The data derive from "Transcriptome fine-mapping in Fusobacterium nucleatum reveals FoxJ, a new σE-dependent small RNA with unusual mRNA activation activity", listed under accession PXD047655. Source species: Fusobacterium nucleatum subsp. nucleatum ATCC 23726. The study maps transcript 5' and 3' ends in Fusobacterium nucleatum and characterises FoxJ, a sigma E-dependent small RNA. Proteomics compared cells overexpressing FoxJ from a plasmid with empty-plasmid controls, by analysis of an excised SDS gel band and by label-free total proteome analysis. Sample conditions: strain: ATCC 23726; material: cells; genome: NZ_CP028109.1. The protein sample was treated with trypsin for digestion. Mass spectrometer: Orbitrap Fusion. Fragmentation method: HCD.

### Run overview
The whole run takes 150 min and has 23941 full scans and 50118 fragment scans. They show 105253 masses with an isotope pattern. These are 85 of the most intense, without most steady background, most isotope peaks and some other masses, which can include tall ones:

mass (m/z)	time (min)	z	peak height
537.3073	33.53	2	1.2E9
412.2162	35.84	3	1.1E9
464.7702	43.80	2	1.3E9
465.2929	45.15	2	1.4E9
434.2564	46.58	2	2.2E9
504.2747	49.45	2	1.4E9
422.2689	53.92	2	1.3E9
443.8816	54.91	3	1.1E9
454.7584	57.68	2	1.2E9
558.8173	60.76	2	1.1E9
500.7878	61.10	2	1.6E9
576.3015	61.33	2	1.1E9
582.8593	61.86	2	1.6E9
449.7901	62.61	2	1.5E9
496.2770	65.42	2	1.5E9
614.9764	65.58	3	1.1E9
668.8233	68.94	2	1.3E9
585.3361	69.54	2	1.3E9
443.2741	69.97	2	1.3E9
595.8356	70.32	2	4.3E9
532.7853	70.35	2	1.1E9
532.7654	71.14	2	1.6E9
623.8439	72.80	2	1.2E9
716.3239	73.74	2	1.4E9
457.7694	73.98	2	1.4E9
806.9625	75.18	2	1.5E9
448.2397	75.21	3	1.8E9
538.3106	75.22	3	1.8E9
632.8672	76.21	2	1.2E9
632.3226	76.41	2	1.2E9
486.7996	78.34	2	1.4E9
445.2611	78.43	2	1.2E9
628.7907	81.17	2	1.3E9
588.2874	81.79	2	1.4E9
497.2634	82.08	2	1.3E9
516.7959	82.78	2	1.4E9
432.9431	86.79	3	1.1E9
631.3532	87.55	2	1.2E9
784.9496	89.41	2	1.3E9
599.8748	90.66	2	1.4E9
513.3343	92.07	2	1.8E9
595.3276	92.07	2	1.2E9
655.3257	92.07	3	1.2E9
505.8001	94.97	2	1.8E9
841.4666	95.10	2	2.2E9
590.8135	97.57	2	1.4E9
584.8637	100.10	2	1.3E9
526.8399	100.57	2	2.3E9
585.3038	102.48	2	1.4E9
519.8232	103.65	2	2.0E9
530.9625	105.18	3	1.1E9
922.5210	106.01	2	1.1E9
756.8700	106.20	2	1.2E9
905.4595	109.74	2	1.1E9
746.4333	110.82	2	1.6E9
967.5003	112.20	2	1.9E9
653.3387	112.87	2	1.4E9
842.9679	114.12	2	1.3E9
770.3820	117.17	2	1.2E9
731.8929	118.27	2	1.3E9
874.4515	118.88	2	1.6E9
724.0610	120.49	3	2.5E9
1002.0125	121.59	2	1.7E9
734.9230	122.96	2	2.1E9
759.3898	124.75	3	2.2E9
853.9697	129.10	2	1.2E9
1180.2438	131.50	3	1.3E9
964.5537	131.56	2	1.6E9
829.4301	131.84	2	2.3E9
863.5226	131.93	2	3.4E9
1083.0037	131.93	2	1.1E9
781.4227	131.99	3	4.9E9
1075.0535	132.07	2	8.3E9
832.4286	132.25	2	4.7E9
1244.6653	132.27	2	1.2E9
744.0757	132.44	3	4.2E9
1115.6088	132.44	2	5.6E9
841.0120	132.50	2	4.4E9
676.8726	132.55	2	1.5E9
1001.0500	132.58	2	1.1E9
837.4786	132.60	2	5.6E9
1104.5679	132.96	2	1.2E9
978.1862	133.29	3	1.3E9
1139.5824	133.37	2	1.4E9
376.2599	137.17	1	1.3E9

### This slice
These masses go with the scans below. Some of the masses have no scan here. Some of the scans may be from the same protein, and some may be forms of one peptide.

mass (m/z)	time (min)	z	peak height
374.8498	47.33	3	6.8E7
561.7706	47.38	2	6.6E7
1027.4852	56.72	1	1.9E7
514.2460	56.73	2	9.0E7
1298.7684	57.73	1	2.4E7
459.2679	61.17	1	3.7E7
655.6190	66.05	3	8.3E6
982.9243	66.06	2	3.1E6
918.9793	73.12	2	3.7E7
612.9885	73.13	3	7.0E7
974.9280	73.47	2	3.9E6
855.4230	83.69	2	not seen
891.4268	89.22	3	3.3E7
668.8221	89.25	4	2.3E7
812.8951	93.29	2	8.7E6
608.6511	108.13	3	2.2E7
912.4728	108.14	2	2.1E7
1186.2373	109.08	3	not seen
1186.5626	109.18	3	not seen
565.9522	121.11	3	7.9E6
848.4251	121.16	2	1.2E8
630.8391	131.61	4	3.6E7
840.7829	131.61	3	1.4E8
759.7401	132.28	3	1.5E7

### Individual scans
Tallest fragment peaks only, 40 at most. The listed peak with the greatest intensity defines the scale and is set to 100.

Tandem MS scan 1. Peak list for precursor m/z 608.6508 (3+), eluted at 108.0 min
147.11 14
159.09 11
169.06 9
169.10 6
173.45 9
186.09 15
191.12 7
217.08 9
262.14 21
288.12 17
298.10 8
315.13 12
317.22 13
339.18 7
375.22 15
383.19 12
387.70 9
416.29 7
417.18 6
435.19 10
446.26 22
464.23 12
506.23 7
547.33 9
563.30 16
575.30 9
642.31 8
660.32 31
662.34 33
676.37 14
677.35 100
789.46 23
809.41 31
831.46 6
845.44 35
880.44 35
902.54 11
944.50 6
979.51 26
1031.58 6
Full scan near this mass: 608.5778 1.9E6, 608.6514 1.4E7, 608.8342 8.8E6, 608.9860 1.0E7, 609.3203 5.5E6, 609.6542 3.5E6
Match: KMGFVNPAVAFSEALDK (confidence 99%)
Source protein: Lysine 5,6-aminomutase beta subunit (FN1862, Q8RHX8)
Identified fragments:
mz,ion
147.11,y1
262.14,y2
375.22,y3
446.26,y4
575.30,y5
662.34,y6
809.41,y7
880.44,y8
979.51,y9
464.23,b4
563.30,b5
677.35,b6
339.18,b6++
387.70,b7++
845.44,b8
944.50,b9
660.32,b6-NH3
169.10,internal-PA
217.08,internal-SE
288.12,internal-SEA
435.19,internal-AFSE

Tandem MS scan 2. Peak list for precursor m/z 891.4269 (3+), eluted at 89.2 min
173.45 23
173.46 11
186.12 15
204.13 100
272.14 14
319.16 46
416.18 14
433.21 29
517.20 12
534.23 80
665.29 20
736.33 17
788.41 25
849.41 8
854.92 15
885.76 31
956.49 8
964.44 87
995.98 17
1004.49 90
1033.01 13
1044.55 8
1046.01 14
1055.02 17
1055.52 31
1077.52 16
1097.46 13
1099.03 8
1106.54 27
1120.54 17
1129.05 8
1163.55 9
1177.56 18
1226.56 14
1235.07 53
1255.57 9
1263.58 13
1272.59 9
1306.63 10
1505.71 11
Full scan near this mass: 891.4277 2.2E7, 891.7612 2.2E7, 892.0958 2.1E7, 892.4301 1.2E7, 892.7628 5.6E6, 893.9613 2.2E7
Match: RDFDTTLDLTQIRPYGDTMNDGK (confidence 99%)
Source protein: Lysine 5,6-aminomutase beta subunit (FN1862, Q8RHX8)
Identified fragments:
mz,ion
204.13,y2
319.16,y3
433.21,y4
665.29,y6
1097.46,y10
854.92,y15++
272.14,b2
534.23,b4
736.33,b6
849.41,b7
964.44,b8
1077.52,b9
1306.63,b11
788.41,b13++
1004.49,b17++
1055.02,b18++
1120.54,b19++
1177.56,b20++
1235.07,b21++
1263.58,b22++
186.12,y2-H2O
416.18,y4-NH3
517.20,b4-NH3
995.98,b17-NH3++
1046.01,b18-H2O++
1226.56,b21-NH3++
885.76,parent-NH3+++
1055.52,b18++ isotope

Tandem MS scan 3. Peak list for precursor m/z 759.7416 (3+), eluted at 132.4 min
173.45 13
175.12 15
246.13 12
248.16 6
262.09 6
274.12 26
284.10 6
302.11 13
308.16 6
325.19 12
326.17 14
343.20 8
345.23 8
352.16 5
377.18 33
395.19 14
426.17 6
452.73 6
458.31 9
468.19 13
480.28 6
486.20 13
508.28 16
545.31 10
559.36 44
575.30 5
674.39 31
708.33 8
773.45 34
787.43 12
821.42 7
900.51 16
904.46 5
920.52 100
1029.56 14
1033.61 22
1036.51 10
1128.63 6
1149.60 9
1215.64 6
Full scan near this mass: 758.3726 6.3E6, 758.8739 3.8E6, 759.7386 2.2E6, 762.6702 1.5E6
Match: DVHIENLTNLVELLEAEGLR (confidence 99%)
Source protein: Lysine 5,6-aminomutase beta subunit (FN1862, Q8RHX8)
Identified fragments:
mz,ion
175.12,y1
345.23,y3
545.31,y5
787.43,y7
1029.56,y9
1128.63,y10
352.16,b3
708.33,b6
821.42,b7
1036.51,b9
1149.60,b10
575.30,b10++
904.46,b8-H2O
452.73,b8-H2O++

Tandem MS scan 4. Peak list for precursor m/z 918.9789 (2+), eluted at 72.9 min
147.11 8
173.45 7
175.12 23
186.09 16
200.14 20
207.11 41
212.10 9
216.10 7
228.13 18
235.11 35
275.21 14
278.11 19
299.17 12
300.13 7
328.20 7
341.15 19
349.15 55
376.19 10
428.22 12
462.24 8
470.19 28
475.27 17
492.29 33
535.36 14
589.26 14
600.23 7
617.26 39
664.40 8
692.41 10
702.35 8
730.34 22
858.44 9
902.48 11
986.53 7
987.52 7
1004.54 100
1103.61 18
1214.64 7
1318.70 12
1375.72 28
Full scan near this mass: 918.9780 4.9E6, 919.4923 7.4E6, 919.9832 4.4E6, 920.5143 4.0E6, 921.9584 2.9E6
Match: AYNLGSQVPNEEFIKK (confidence 99%)
Source protein: Lysine 5,6-aminomutase beta subunit (FN1862, Q8RHX8)
Identified fragments:
mz,ion
147.11,y1
275.21,y2
535.36,y4
664.40,y5
1004.54,y8
1103.61,y9
1318.70,y11
1375.72,y12
235.11,b2
349.15,b3
462.24,b4
986.53,y8-H2O
987.52,y8-NH3
1214.64,y10-NH3
589.26,b6-NH3
207.11,a2
200.14,internal-NL-CO
212.10,internal-PN
216.10,internal-SQ
228.13,internal-NL
278.11,internal-YN
341.15,internal-PNE
470.19,internal-PNEE
617.26,internal-PNEEF
730.34,internal-PNEEFI

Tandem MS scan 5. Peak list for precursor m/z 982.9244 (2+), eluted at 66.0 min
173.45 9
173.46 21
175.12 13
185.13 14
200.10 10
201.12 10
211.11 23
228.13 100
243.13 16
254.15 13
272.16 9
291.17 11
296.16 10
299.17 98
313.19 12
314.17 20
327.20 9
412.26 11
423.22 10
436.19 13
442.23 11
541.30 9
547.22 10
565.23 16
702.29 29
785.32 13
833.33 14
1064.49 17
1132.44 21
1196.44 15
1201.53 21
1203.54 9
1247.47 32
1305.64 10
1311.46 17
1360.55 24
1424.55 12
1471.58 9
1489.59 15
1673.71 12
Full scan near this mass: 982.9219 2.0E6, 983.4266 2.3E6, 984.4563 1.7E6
Match: VQALEIDTM[+15.9949]DMHEC[+57.0215]EK (confidence 98%)
Source protein: Lysine 5,6-aminomutase beta subunit (FN1862, Q8RHX8)
Identified fragments:
mz,ion
436.19,y3
565.23,y4
702.29,y5
833.33,y6
1196.44,y9
1311.46,y10
1424.55,y11
228.13,b2
299.17,b3
412.26,b4
541.30,b5
547.22,y4-H2O
1132.44,y9-CH4SO
1247.47,y10-CH4SO
1360.55,y11-CH4SO
1489.59,y12-CH4SO
1673.71,y14-CH4SO
211.11,b2-NH3
185.13,internal-AL
200.10,internal-QA
243.13,internal-LE
296.16,internal-ALE-H2O
313.19,internal-QAL
314.17,internal-ALE
442.23,internal-QALE

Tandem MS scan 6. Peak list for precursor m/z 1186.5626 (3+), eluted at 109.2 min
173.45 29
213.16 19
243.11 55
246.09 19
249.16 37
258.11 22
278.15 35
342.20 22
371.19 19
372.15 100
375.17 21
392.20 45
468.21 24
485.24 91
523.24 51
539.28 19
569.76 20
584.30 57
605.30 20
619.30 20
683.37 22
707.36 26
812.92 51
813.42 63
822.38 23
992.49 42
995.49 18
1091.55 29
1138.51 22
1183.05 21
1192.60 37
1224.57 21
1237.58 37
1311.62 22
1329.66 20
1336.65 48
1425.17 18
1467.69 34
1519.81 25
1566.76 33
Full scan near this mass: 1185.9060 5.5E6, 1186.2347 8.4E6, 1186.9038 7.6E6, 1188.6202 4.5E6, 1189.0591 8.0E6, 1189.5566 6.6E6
Match: YIEENFGREVVMVGASTGTDAHTVGIDAIMNMK at M+2 (confidence 90%)
Source protein: Lysine 5,6-aminomutase beta subunit (FN1862, Q8RHX8)
Identified fragments:
mz,ion
278.15,y2
392.20,y3
523.24,y4
707.36,y6
822.38,y7
992.49,y9
1091.55,y10
1192.60,y11
1329.66,y12
1138.51,b9
569.76,b9++
1237.58,b10
619.30,b10++
1336.65,b11
1467.69,b12
1566.76,b13
1425.17,b27++
375.17,y3-NH3
1224.57,b23-NH3++
249.16,a2
246.09,internal-MN

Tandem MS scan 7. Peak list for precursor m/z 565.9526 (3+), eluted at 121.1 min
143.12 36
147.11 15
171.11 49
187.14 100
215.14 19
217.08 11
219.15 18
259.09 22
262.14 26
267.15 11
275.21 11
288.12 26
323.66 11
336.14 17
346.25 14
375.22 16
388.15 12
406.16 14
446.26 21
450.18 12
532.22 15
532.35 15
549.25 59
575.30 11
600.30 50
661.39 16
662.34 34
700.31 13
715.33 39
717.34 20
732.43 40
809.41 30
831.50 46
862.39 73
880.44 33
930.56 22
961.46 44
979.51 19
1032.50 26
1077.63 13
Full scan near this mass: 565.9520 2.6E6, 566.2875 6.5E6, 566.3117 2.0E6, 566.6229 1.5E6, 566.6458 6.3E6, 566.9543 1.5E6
Against scan 1, the neutral mass is about 128.09 Da lighter. The peaks in common include scan 1's y2, y3, y4, y5, y6, y7, y8 and y9. Shifted by that mass: that scan's b4 to 336.14 (b3 here), b6 to 549.25 (b5 here), b8 to 717.34 (b7 here).
Match: MGFVNPAVAFSEALDK (confidence 99%)
Source protein: Lysine 5,6-aminomutase beta subunit (FN1862, Q8RHX8)
Identified fragments:
mz,ion
147.11,y1
262.14,y2
375.22,y3
446.26,y4
575.30,y5
662.34,y6
809.41,y7
880.44,y8
979.51,y9
336.14,b3
549.25,b5
717.34,b7
532.22,b5-NH3
700.31,b7-NH3
288.12,internal-SEA
Apparently also in the isolation window: TLEEFFVVAESVAKK/3 at m/z 566.31, with b2 215.14, y2 275.21, y3 346.25, y5 532.35, y6 661.39, y7 732.43, y8 831.50, y9 930.56, y10 1077.63

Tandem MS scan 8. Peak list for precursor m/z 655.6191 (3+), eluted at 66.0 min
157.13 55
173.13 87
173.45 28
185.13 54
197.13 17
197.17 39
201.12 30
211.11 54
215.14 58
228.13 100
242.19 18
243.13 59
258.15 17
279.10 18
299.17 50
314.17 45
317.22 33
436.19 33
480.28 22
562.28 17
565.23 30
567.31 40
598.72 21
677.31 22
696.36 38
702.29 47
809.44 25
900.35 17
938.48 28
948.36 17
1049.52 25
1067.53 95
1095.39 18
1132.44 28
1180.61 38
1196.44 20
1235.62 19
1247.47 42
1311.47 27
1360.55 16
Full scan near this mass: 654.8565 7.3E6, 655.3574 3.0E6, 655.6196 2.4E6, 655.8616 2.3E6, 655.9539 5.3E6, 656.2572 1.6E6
Same neutral mass as scan 5, at another charge and at about the same time. Recurring here: scan 5's b2, b3, y3, y4, y5, y9 and y10.
Match: VQALEIDTM[+15.9949]DMHEC[+57.0215]EK (confidence 90%) / VQALEIDTMDM[+15.9949]HEC[+57.0215]EK (confidence 5%)
Source protein: Lysine 5,6-aminomutase beta subunit (FN1862, Q8RHX8)
Identified fragments for the leading candidate:
mz,ion
436.19,y3
565.23,y4
702.29,y5
948.36,y7
1095.39,y8
1196.44,y9
598.72,y9++
1311.47,y10
228.13,b2
299.17,b3
258.15,y2-H2O
1132.44,y9-CH4SO
1247.47,y10-CH4SO
1360.55,y11-CH4SO
211.11,b2-NH3
314.17,internal-ALE

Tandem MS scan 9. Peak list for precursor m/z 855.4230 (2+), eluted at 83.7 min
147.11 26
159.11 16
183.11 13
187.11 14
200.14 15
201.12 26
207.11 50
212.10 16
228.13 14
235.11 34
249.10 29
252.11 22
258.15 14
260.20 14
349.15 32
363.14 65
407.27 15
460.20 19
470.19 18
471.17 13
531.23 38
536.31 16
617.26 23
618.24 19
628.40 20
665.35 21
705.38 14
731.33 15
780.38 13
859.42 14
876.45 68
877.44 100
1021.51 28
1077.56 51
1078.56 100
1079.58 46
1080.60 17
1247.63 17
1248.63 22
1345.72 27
Relative to scan 4, the neutral mass is about 127.11 Da lighter. Shared peaks include that scan's b2, b3 and y1. Shifted by that mass: that scan's y8 to 877.44 (y7 here).
Match: AYNLGSQVPN[+0.9840]EEFIK (confidence 85%)
Source protein: Lysine 5,6-aminomutase beta subunit (FN1862, Q8RHX8)
Identified fragments:
mz,ion
147.11,y1
260.20,y2
407.27,y3
536.31,y4
665.35,y5
780.38,y6
877.44,y7
235.11,b2
349.15,b3
859.42,y7-H2O
207.11,a2
258.15,internal-LGS
471.17,internal-PN[+0.9840]EE
618.24,internal-PN[+0.9840]EEF
731.33,internal-PN[+0.9840]EEFI

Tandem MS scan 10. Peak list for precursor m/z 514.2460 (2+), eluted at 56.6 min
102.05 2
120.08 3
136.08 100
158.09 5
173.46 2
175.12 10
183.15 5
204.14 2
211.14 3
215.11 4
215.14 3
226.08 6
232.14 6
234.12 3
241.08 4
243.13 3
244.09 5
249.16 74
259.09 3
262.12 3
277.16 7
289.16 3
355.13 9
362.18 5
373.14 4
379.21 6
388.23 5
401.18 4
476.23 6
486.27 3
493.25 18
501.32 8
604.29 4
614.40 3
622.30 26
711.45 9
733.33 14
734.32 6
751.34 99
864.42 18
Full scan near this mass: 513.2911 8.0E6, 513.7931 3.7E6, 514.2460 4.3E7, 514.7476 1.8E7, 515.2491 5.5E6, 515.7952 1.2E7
Match: YIEENFGR (confidence 99%)
Source protein: Lysine 5,6-aminomutase beta subunit (FN1862, Q8RHX8)
Identified fragments:
mz,ion
175.12,y1
232.14,y2
379.21,y3
493.25,y4
622.30,y5
751.34,y6
864.42,y7
277.16,b2
158.09,y1-NH3
215.11,y2-NH3
362.18,y3-NH3
476.23,y4-NH3
604.29,y5-H2O
733.33,y6-H2O
249.16,a2
215.14,internal-IE-CO
226.08,internal-EN-H2O
234.12,internal-NF-CO
241.08,internal-EE-H2O
243.13,internal-IE
244.09,internal-EN
259.09,internal-EE
262.12,internal-NF
355.13,internal-EEN-H2O
373.14,internal-EEN
102.05,immonium E
120.08,immonium F
136.08,immonium Y

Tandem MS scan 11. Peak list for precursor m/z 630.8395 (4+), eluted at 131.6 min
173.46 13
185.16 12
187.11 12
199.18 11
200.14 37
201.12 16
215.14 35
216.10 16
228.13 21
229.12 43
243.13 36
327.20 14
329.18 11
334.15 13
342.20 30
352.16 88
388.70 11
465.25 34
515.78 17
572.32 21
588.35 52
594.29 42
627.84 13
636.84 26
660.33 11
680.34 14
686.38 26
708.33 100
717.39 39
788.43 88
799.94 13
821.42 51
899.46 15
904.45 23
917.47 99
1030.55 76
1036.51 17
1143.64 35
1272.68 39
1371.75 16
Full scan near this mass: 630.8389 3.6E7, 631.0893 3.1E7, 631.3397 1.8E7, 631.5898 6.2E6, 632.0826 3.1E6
Relative to scan 3, this peptide measures about 243.13 Da heavier. Shared peaks include scan 3's b3, b6, b7 and b9. Moved by the same mass: that scan's y3 to 588.35 (y5 here), y5 to 788.43 (y7 here), y7 to 1030.55 (y9 here), y9 to 1272.68 (y11 here), y10 to 1371.75 (y12 here).
Match: DVHIENLTNLVELLEAEGLRDK (confidence 99%)
Source protein: Lysine 5,6-aminomutase beta subunit (FN1862, Q8RHX8)
Identified fragments:
mz,ion
588.35,y5
717.39,y6
788.43,y7
917.47,y8
1030.55,y9
515.78,y9++
1143.64,y10
572.32,y10++
1272.68,y11
636.84,y11++
1371.75,y12
686.38,y12++
799.94,y14++
352.16,b3
465.25,b4
594.29,b5
708.33,b6
821.42,b7
1036.51,b9
899.46,y8-H2O
627.84,y11-H2O++
334.15,b3-H2O
904.45,b8-H2O
187.11,a2
680.34,a6
200.14,internal-NL-CO
201.12,internal-VE-CO
215.14,internal-LT
216.10,internal-TN
228.13,internal-NL
229.12,internal-VE
243.13,internal-IE
327.20,internal-NLV
329.18,internal-NLT
342.20,internal-LVE

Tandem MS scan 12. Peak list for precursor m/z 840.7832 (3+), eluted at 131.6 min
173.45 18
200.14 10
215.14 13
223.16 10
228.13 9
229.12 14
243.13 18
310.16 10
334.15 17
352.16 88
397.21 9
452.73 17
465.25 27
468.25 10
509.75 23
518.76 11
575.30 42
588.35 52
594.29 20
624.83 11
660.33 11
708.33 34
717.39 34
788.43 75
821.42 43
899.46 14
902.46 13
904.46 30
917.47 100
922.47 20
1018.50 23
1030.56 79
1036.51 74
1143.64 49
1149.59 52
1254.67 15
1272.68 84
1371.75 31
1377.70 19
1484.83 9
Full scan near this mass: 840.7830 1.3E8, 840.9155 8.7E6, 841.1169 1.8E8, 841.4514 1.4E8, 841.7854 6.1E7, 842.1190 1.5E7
Same neutral mass as scan 11, at another charge and at about the same time. The peaks in common include scan 11's y5, y6, y7, y8, y9, y10, y11 and y12.
Match: DVHIENLTNLVELLEAEGLRDK (confidence 99%)
Source protein: Lysine 5,6-aminomutase beta subunit (FN1862, Q8RHX8)
Identified fragments:
mz,ion
588.35,y5
717.39,y6
788.43,y7
917.47,y8
1030.56,y9
1143.64,y10
1272.68,y11
1371.75,y12
1484.83,y13
352.16,b3
465.25,b4
594.29,b5
708.33,b6
821.42,b7
922.47,b8
1036.51,b9
518.76,b9++
1149.59,b10
575.30,b10++
624.83,b11++
1377.70,b12
899.46,y8-H2O
1254.67,y11-H2O
334.15,b3-H2O
904.46,b8-H2O
452.73,b8-H2O++
1018.50,b9-H2O
509.75,b9-H2O++
200.14,internal-NL-CO
215.14,internal-LT
228.13,internal-NL
229.12,internal-VE
243.13,internal-IE

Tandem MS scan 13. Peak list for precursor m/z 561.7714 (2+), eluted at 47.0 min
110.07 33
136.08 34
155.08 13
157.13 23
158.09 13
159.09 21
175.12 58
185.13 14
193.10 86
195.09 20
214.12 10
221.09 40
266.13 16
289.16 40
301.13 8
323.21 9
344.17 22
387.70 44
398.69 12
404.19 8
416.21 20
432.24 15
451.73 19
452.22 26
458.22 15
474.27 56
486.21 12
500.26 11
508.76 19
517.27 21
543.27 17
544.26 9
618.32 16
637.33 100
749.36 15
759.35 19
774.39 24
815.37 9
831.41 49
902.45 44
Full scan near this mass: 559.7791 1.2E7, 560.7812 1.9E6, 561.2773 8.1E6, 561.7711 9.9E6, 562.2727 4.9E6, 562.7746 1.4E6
Match: GYAGHYGLER (confidence 99%)
Source protein: Lysine 5,6-aminomutase beta subunit (FN1862, Q8RHX8)
Identified fragments:
mz,ion
175.12,y1
474.27,y4
637.33,y5
774.39,y6
387.70,y6++
831.41,y7
416.21,y7++
902.45,y8
451.73,y8++
221.09,b2
486.21,b5
158.09,y1-NH3
193.10,a2
458.22,a5
195.09,internal-GH
266.13,internal-AGH
301.13,internal-HY
110.07,immonium H
136.08,immonium Y

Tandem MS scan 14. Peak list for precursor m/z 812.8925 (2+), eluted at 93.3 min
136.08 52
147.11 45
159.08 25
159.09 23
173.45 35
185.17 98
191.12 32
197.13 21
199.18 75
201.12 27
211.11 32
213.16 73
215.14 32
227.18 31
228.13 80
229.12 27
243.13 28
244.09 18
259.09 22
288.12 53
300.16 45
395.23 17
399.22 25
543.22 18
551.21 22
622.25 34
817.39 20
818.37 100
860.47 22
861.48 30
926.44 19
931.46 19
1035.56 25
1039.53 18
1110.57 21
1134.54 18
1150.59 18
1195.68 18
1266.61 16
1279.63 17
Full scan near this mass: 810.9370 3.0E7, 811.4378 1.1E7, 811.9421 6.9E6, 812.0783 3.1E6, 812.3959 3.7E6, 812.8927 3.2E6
Match: VQMSFTLPVAC[+57.0215]N[+0.9840]EK (confidence 85%)
Source protein: Lysine 5,6-aminomutase beta subunit (FN1862, Q8RHX8)
Identified fragments:
mz,ion
147.11,y1
551.21,y4
622.25,y5
818.37,y7
931.46,y8
1266.61,y11
228.13,b2
211.11,b2-NH3
543.22,internal-PVAC[+57.0215]N[+0.9840]

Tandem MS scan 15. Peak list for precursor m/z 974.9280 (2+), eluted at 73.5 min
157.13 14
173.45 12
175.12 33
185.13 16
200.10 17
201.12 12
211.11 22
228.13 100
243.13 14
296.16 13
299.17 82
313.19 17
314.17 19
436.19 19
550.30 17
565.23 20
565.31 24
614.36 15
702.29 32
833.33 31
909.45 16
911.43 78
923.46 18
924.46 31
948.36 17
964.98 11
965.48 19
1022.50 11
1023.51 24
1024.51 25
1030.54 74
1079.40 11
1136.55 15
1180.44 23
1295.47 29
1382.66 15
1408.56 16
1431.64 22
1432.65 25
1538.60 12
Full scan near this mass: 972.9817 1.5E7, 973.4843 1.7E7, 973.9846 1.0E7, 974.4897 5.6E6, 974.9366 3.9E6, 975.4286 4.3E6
Against scan 5, this peptide measures about 15.99 Da lighter. Recurring here: that scan's b2, b3, y3, y4, y5 and y6. Moved by the same mass: that scan's y9 to 1180.44, y10 to 1295.47, y11 to 1408.56.
Match: VQALEIDTMDMHEC[+57.0215]EK (confidence 99%)
Source protein: Lysine 5,6-aminomutase beta subunit (FN1862, Q8RHX8)
Identified fragments:
mz,ion
436.19,y3
565.23,y4
702.29,y5
833.33,y6
948.36,y7
1079.40,y8
1180.44,y9
1295.47,y10
1408.56,y11
228.13,b2
299.17,b3
211.11,b2-NH3
296.16,internal-ALE-H2O
313.19,internal-QAL
314.17,internal-ALE

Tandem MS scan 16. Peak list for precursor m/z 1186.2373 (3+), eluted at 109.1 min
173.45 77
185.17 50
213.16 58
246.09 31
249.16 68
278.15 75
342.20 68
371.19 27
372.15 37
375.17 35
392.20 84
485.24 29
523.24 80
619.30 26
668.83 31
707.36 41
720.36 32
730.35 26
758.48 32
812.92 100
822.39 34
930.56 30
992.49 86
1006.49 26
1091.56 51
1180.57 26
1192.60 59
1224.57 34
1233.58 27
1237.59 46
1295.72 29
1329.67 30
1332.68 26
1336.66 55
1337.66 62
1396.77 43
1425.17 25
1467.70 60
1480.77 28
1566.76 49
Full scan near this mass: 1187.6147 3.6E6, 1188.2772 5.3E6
Match: YIEENFGREVVMVGASTGTDAHTVGIDAIMNMK at M+1 (confidence 90%)
Source protein: Lysine 5,6-aminomutase beta subunit (FN1862, Q8RHX8)
Identified fragments:
mz,ion
278.15,y2
392.20,y3
523.24,y4
707.36,y6
822.39,y7
992.49,y9
1091.56,y10
1192.60,y11
1329.67,y12
1237.59,b10
619.30,b10++
1336.66,b11
668.83,b11++
1467.70,b12
1566.76,b13
1425.17,b27++
375.17,y3-NH3
1224.57,b23-NH3++
249.16,a2
246.09,internal-MN
1337.66,b11 isotope

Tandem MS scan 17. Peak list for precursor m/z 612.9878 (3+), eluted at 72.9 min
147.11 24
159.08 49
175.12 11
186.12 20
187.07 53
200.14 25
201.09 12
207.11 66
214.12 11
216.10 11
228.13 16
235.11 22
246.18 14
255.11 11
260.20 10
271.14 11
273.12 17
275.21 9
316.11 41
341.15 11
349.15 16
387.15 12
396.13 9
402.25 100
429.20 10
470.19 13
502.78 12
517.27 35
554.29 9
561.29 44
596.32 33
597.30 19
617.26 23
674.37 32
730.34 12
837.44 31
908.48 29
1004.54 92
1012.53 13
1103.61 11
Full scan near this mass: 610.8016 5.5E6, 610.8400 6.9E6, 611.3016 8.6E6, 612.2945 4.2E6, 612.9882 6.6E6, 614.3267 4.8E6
Same neutral mass as scan 4, at another charge and at about the same time. Shared peaks include scan 4's b2, b3, y1, y2, y8 and y9.
Match: AYNLGSQVPNEEFIKK (confidence 90%)
Source protein: Lysine 5,6-aminomutase beta subunit (FN1862, Q8RHX8)
Identified fragments:
mz,ion
147.11,y1
275.21,y2
1004.54,y8
502.78,y8++
1103.61,y9
235.11,b2
349.15,b3
207.11,a2
255.11,internal-GSQ-H2O
273.12,internal-GSQ
341.15,internal-PNE
470.19,internal-PNEE
617.26,internal-PNEEF
730.34,internal-PNEEFI
Apparently also in the isolation window: DAEAYLGEEVK/2 at m/z 612.29, with b2 187.07, y2 246.18, b3 316.11, b4 387.15, y5 561.29, y6 674.37, y7 837.44, y8 908.48

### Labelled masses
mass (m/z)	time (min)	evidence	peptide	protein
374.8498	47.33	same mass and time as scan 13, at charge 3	GYAGHYGLER	FN1862
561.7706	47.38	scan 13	GYAGHYGLER	FN1862
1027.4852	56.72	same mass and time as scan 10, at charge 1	YIEENFGR	FN1862
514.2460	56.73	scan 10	YIEENFGR	FN1862
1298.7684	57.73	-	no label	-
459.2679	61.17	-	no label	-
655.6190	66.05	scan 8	VQALEIDTM[+15.9949]DMHEC[+57.0215]EK (site uncertain)	FN1862
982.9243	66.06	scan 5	VQALEIDTM[+15.9949]DMHEC[+57.0215]EK	FN1862
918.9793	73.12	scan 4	AYNLGSQVPNEEFIKK	FN1862
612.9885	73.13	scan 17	AYNLGSQVPNEEFIKK	FN1862
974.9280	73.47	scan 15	VQALEIDTMDMHEC[+57.0215]EK	FN1862
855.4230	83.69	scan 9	AYNLGSQVPN[+0.9840]EEFIK	FN1862
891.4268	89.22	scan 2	RDFDTTLDLTQIRPYGDTMNDGK	FN1862
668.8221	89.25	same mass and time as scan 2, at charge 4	RDFDTTLDLTQIRPYGDTMNDGK	FN1862
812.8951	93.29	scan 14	VQMSFTLPVAC[+57.0215]N[+0.9840]EK	FN1862
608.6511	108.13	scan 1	KMGFVNPAVAFSEALDK	FN1862
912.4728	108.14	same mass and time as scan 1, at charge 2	KMGFVNPAVAFSEALDK	FN1862
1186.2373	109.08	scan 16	YIEENFGREVVMVGASTGTDAHTVGIDAIMNMK at M+1	FN1862
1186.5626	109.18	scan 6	YIEENFGREVVMVGASTGTDAHTVGIDAIMNMK at M+2	FN1862
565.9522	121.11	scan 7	MGFVNPAVAFSEALDK	FN1862
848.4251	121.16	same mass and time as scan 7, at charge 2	MGFVNPAVAFSEALDK	FN1862
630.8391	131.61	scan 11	DVHIENLTNLVELLEAEGLRDK	FN1862
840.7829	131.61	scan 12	DVHIENLTNLVELLEAEGLRDK	FN1862
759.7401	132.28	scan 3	DVHIENLTNLVELLEAEGLR	FN1862

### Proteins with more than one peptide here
- Scans 1, 2, 3, 4, 5, 6, 7, 8, 9, 10, 11, 12, 13, 14, 15, 16 and 17: 12 peptides of Lysine 5,6-aminomutase beta subunit (FN1862, Q8RHX8). These scans cover residues 11-47, 58-74, 96-154, 160-175 and 194-215 of its 263 residues.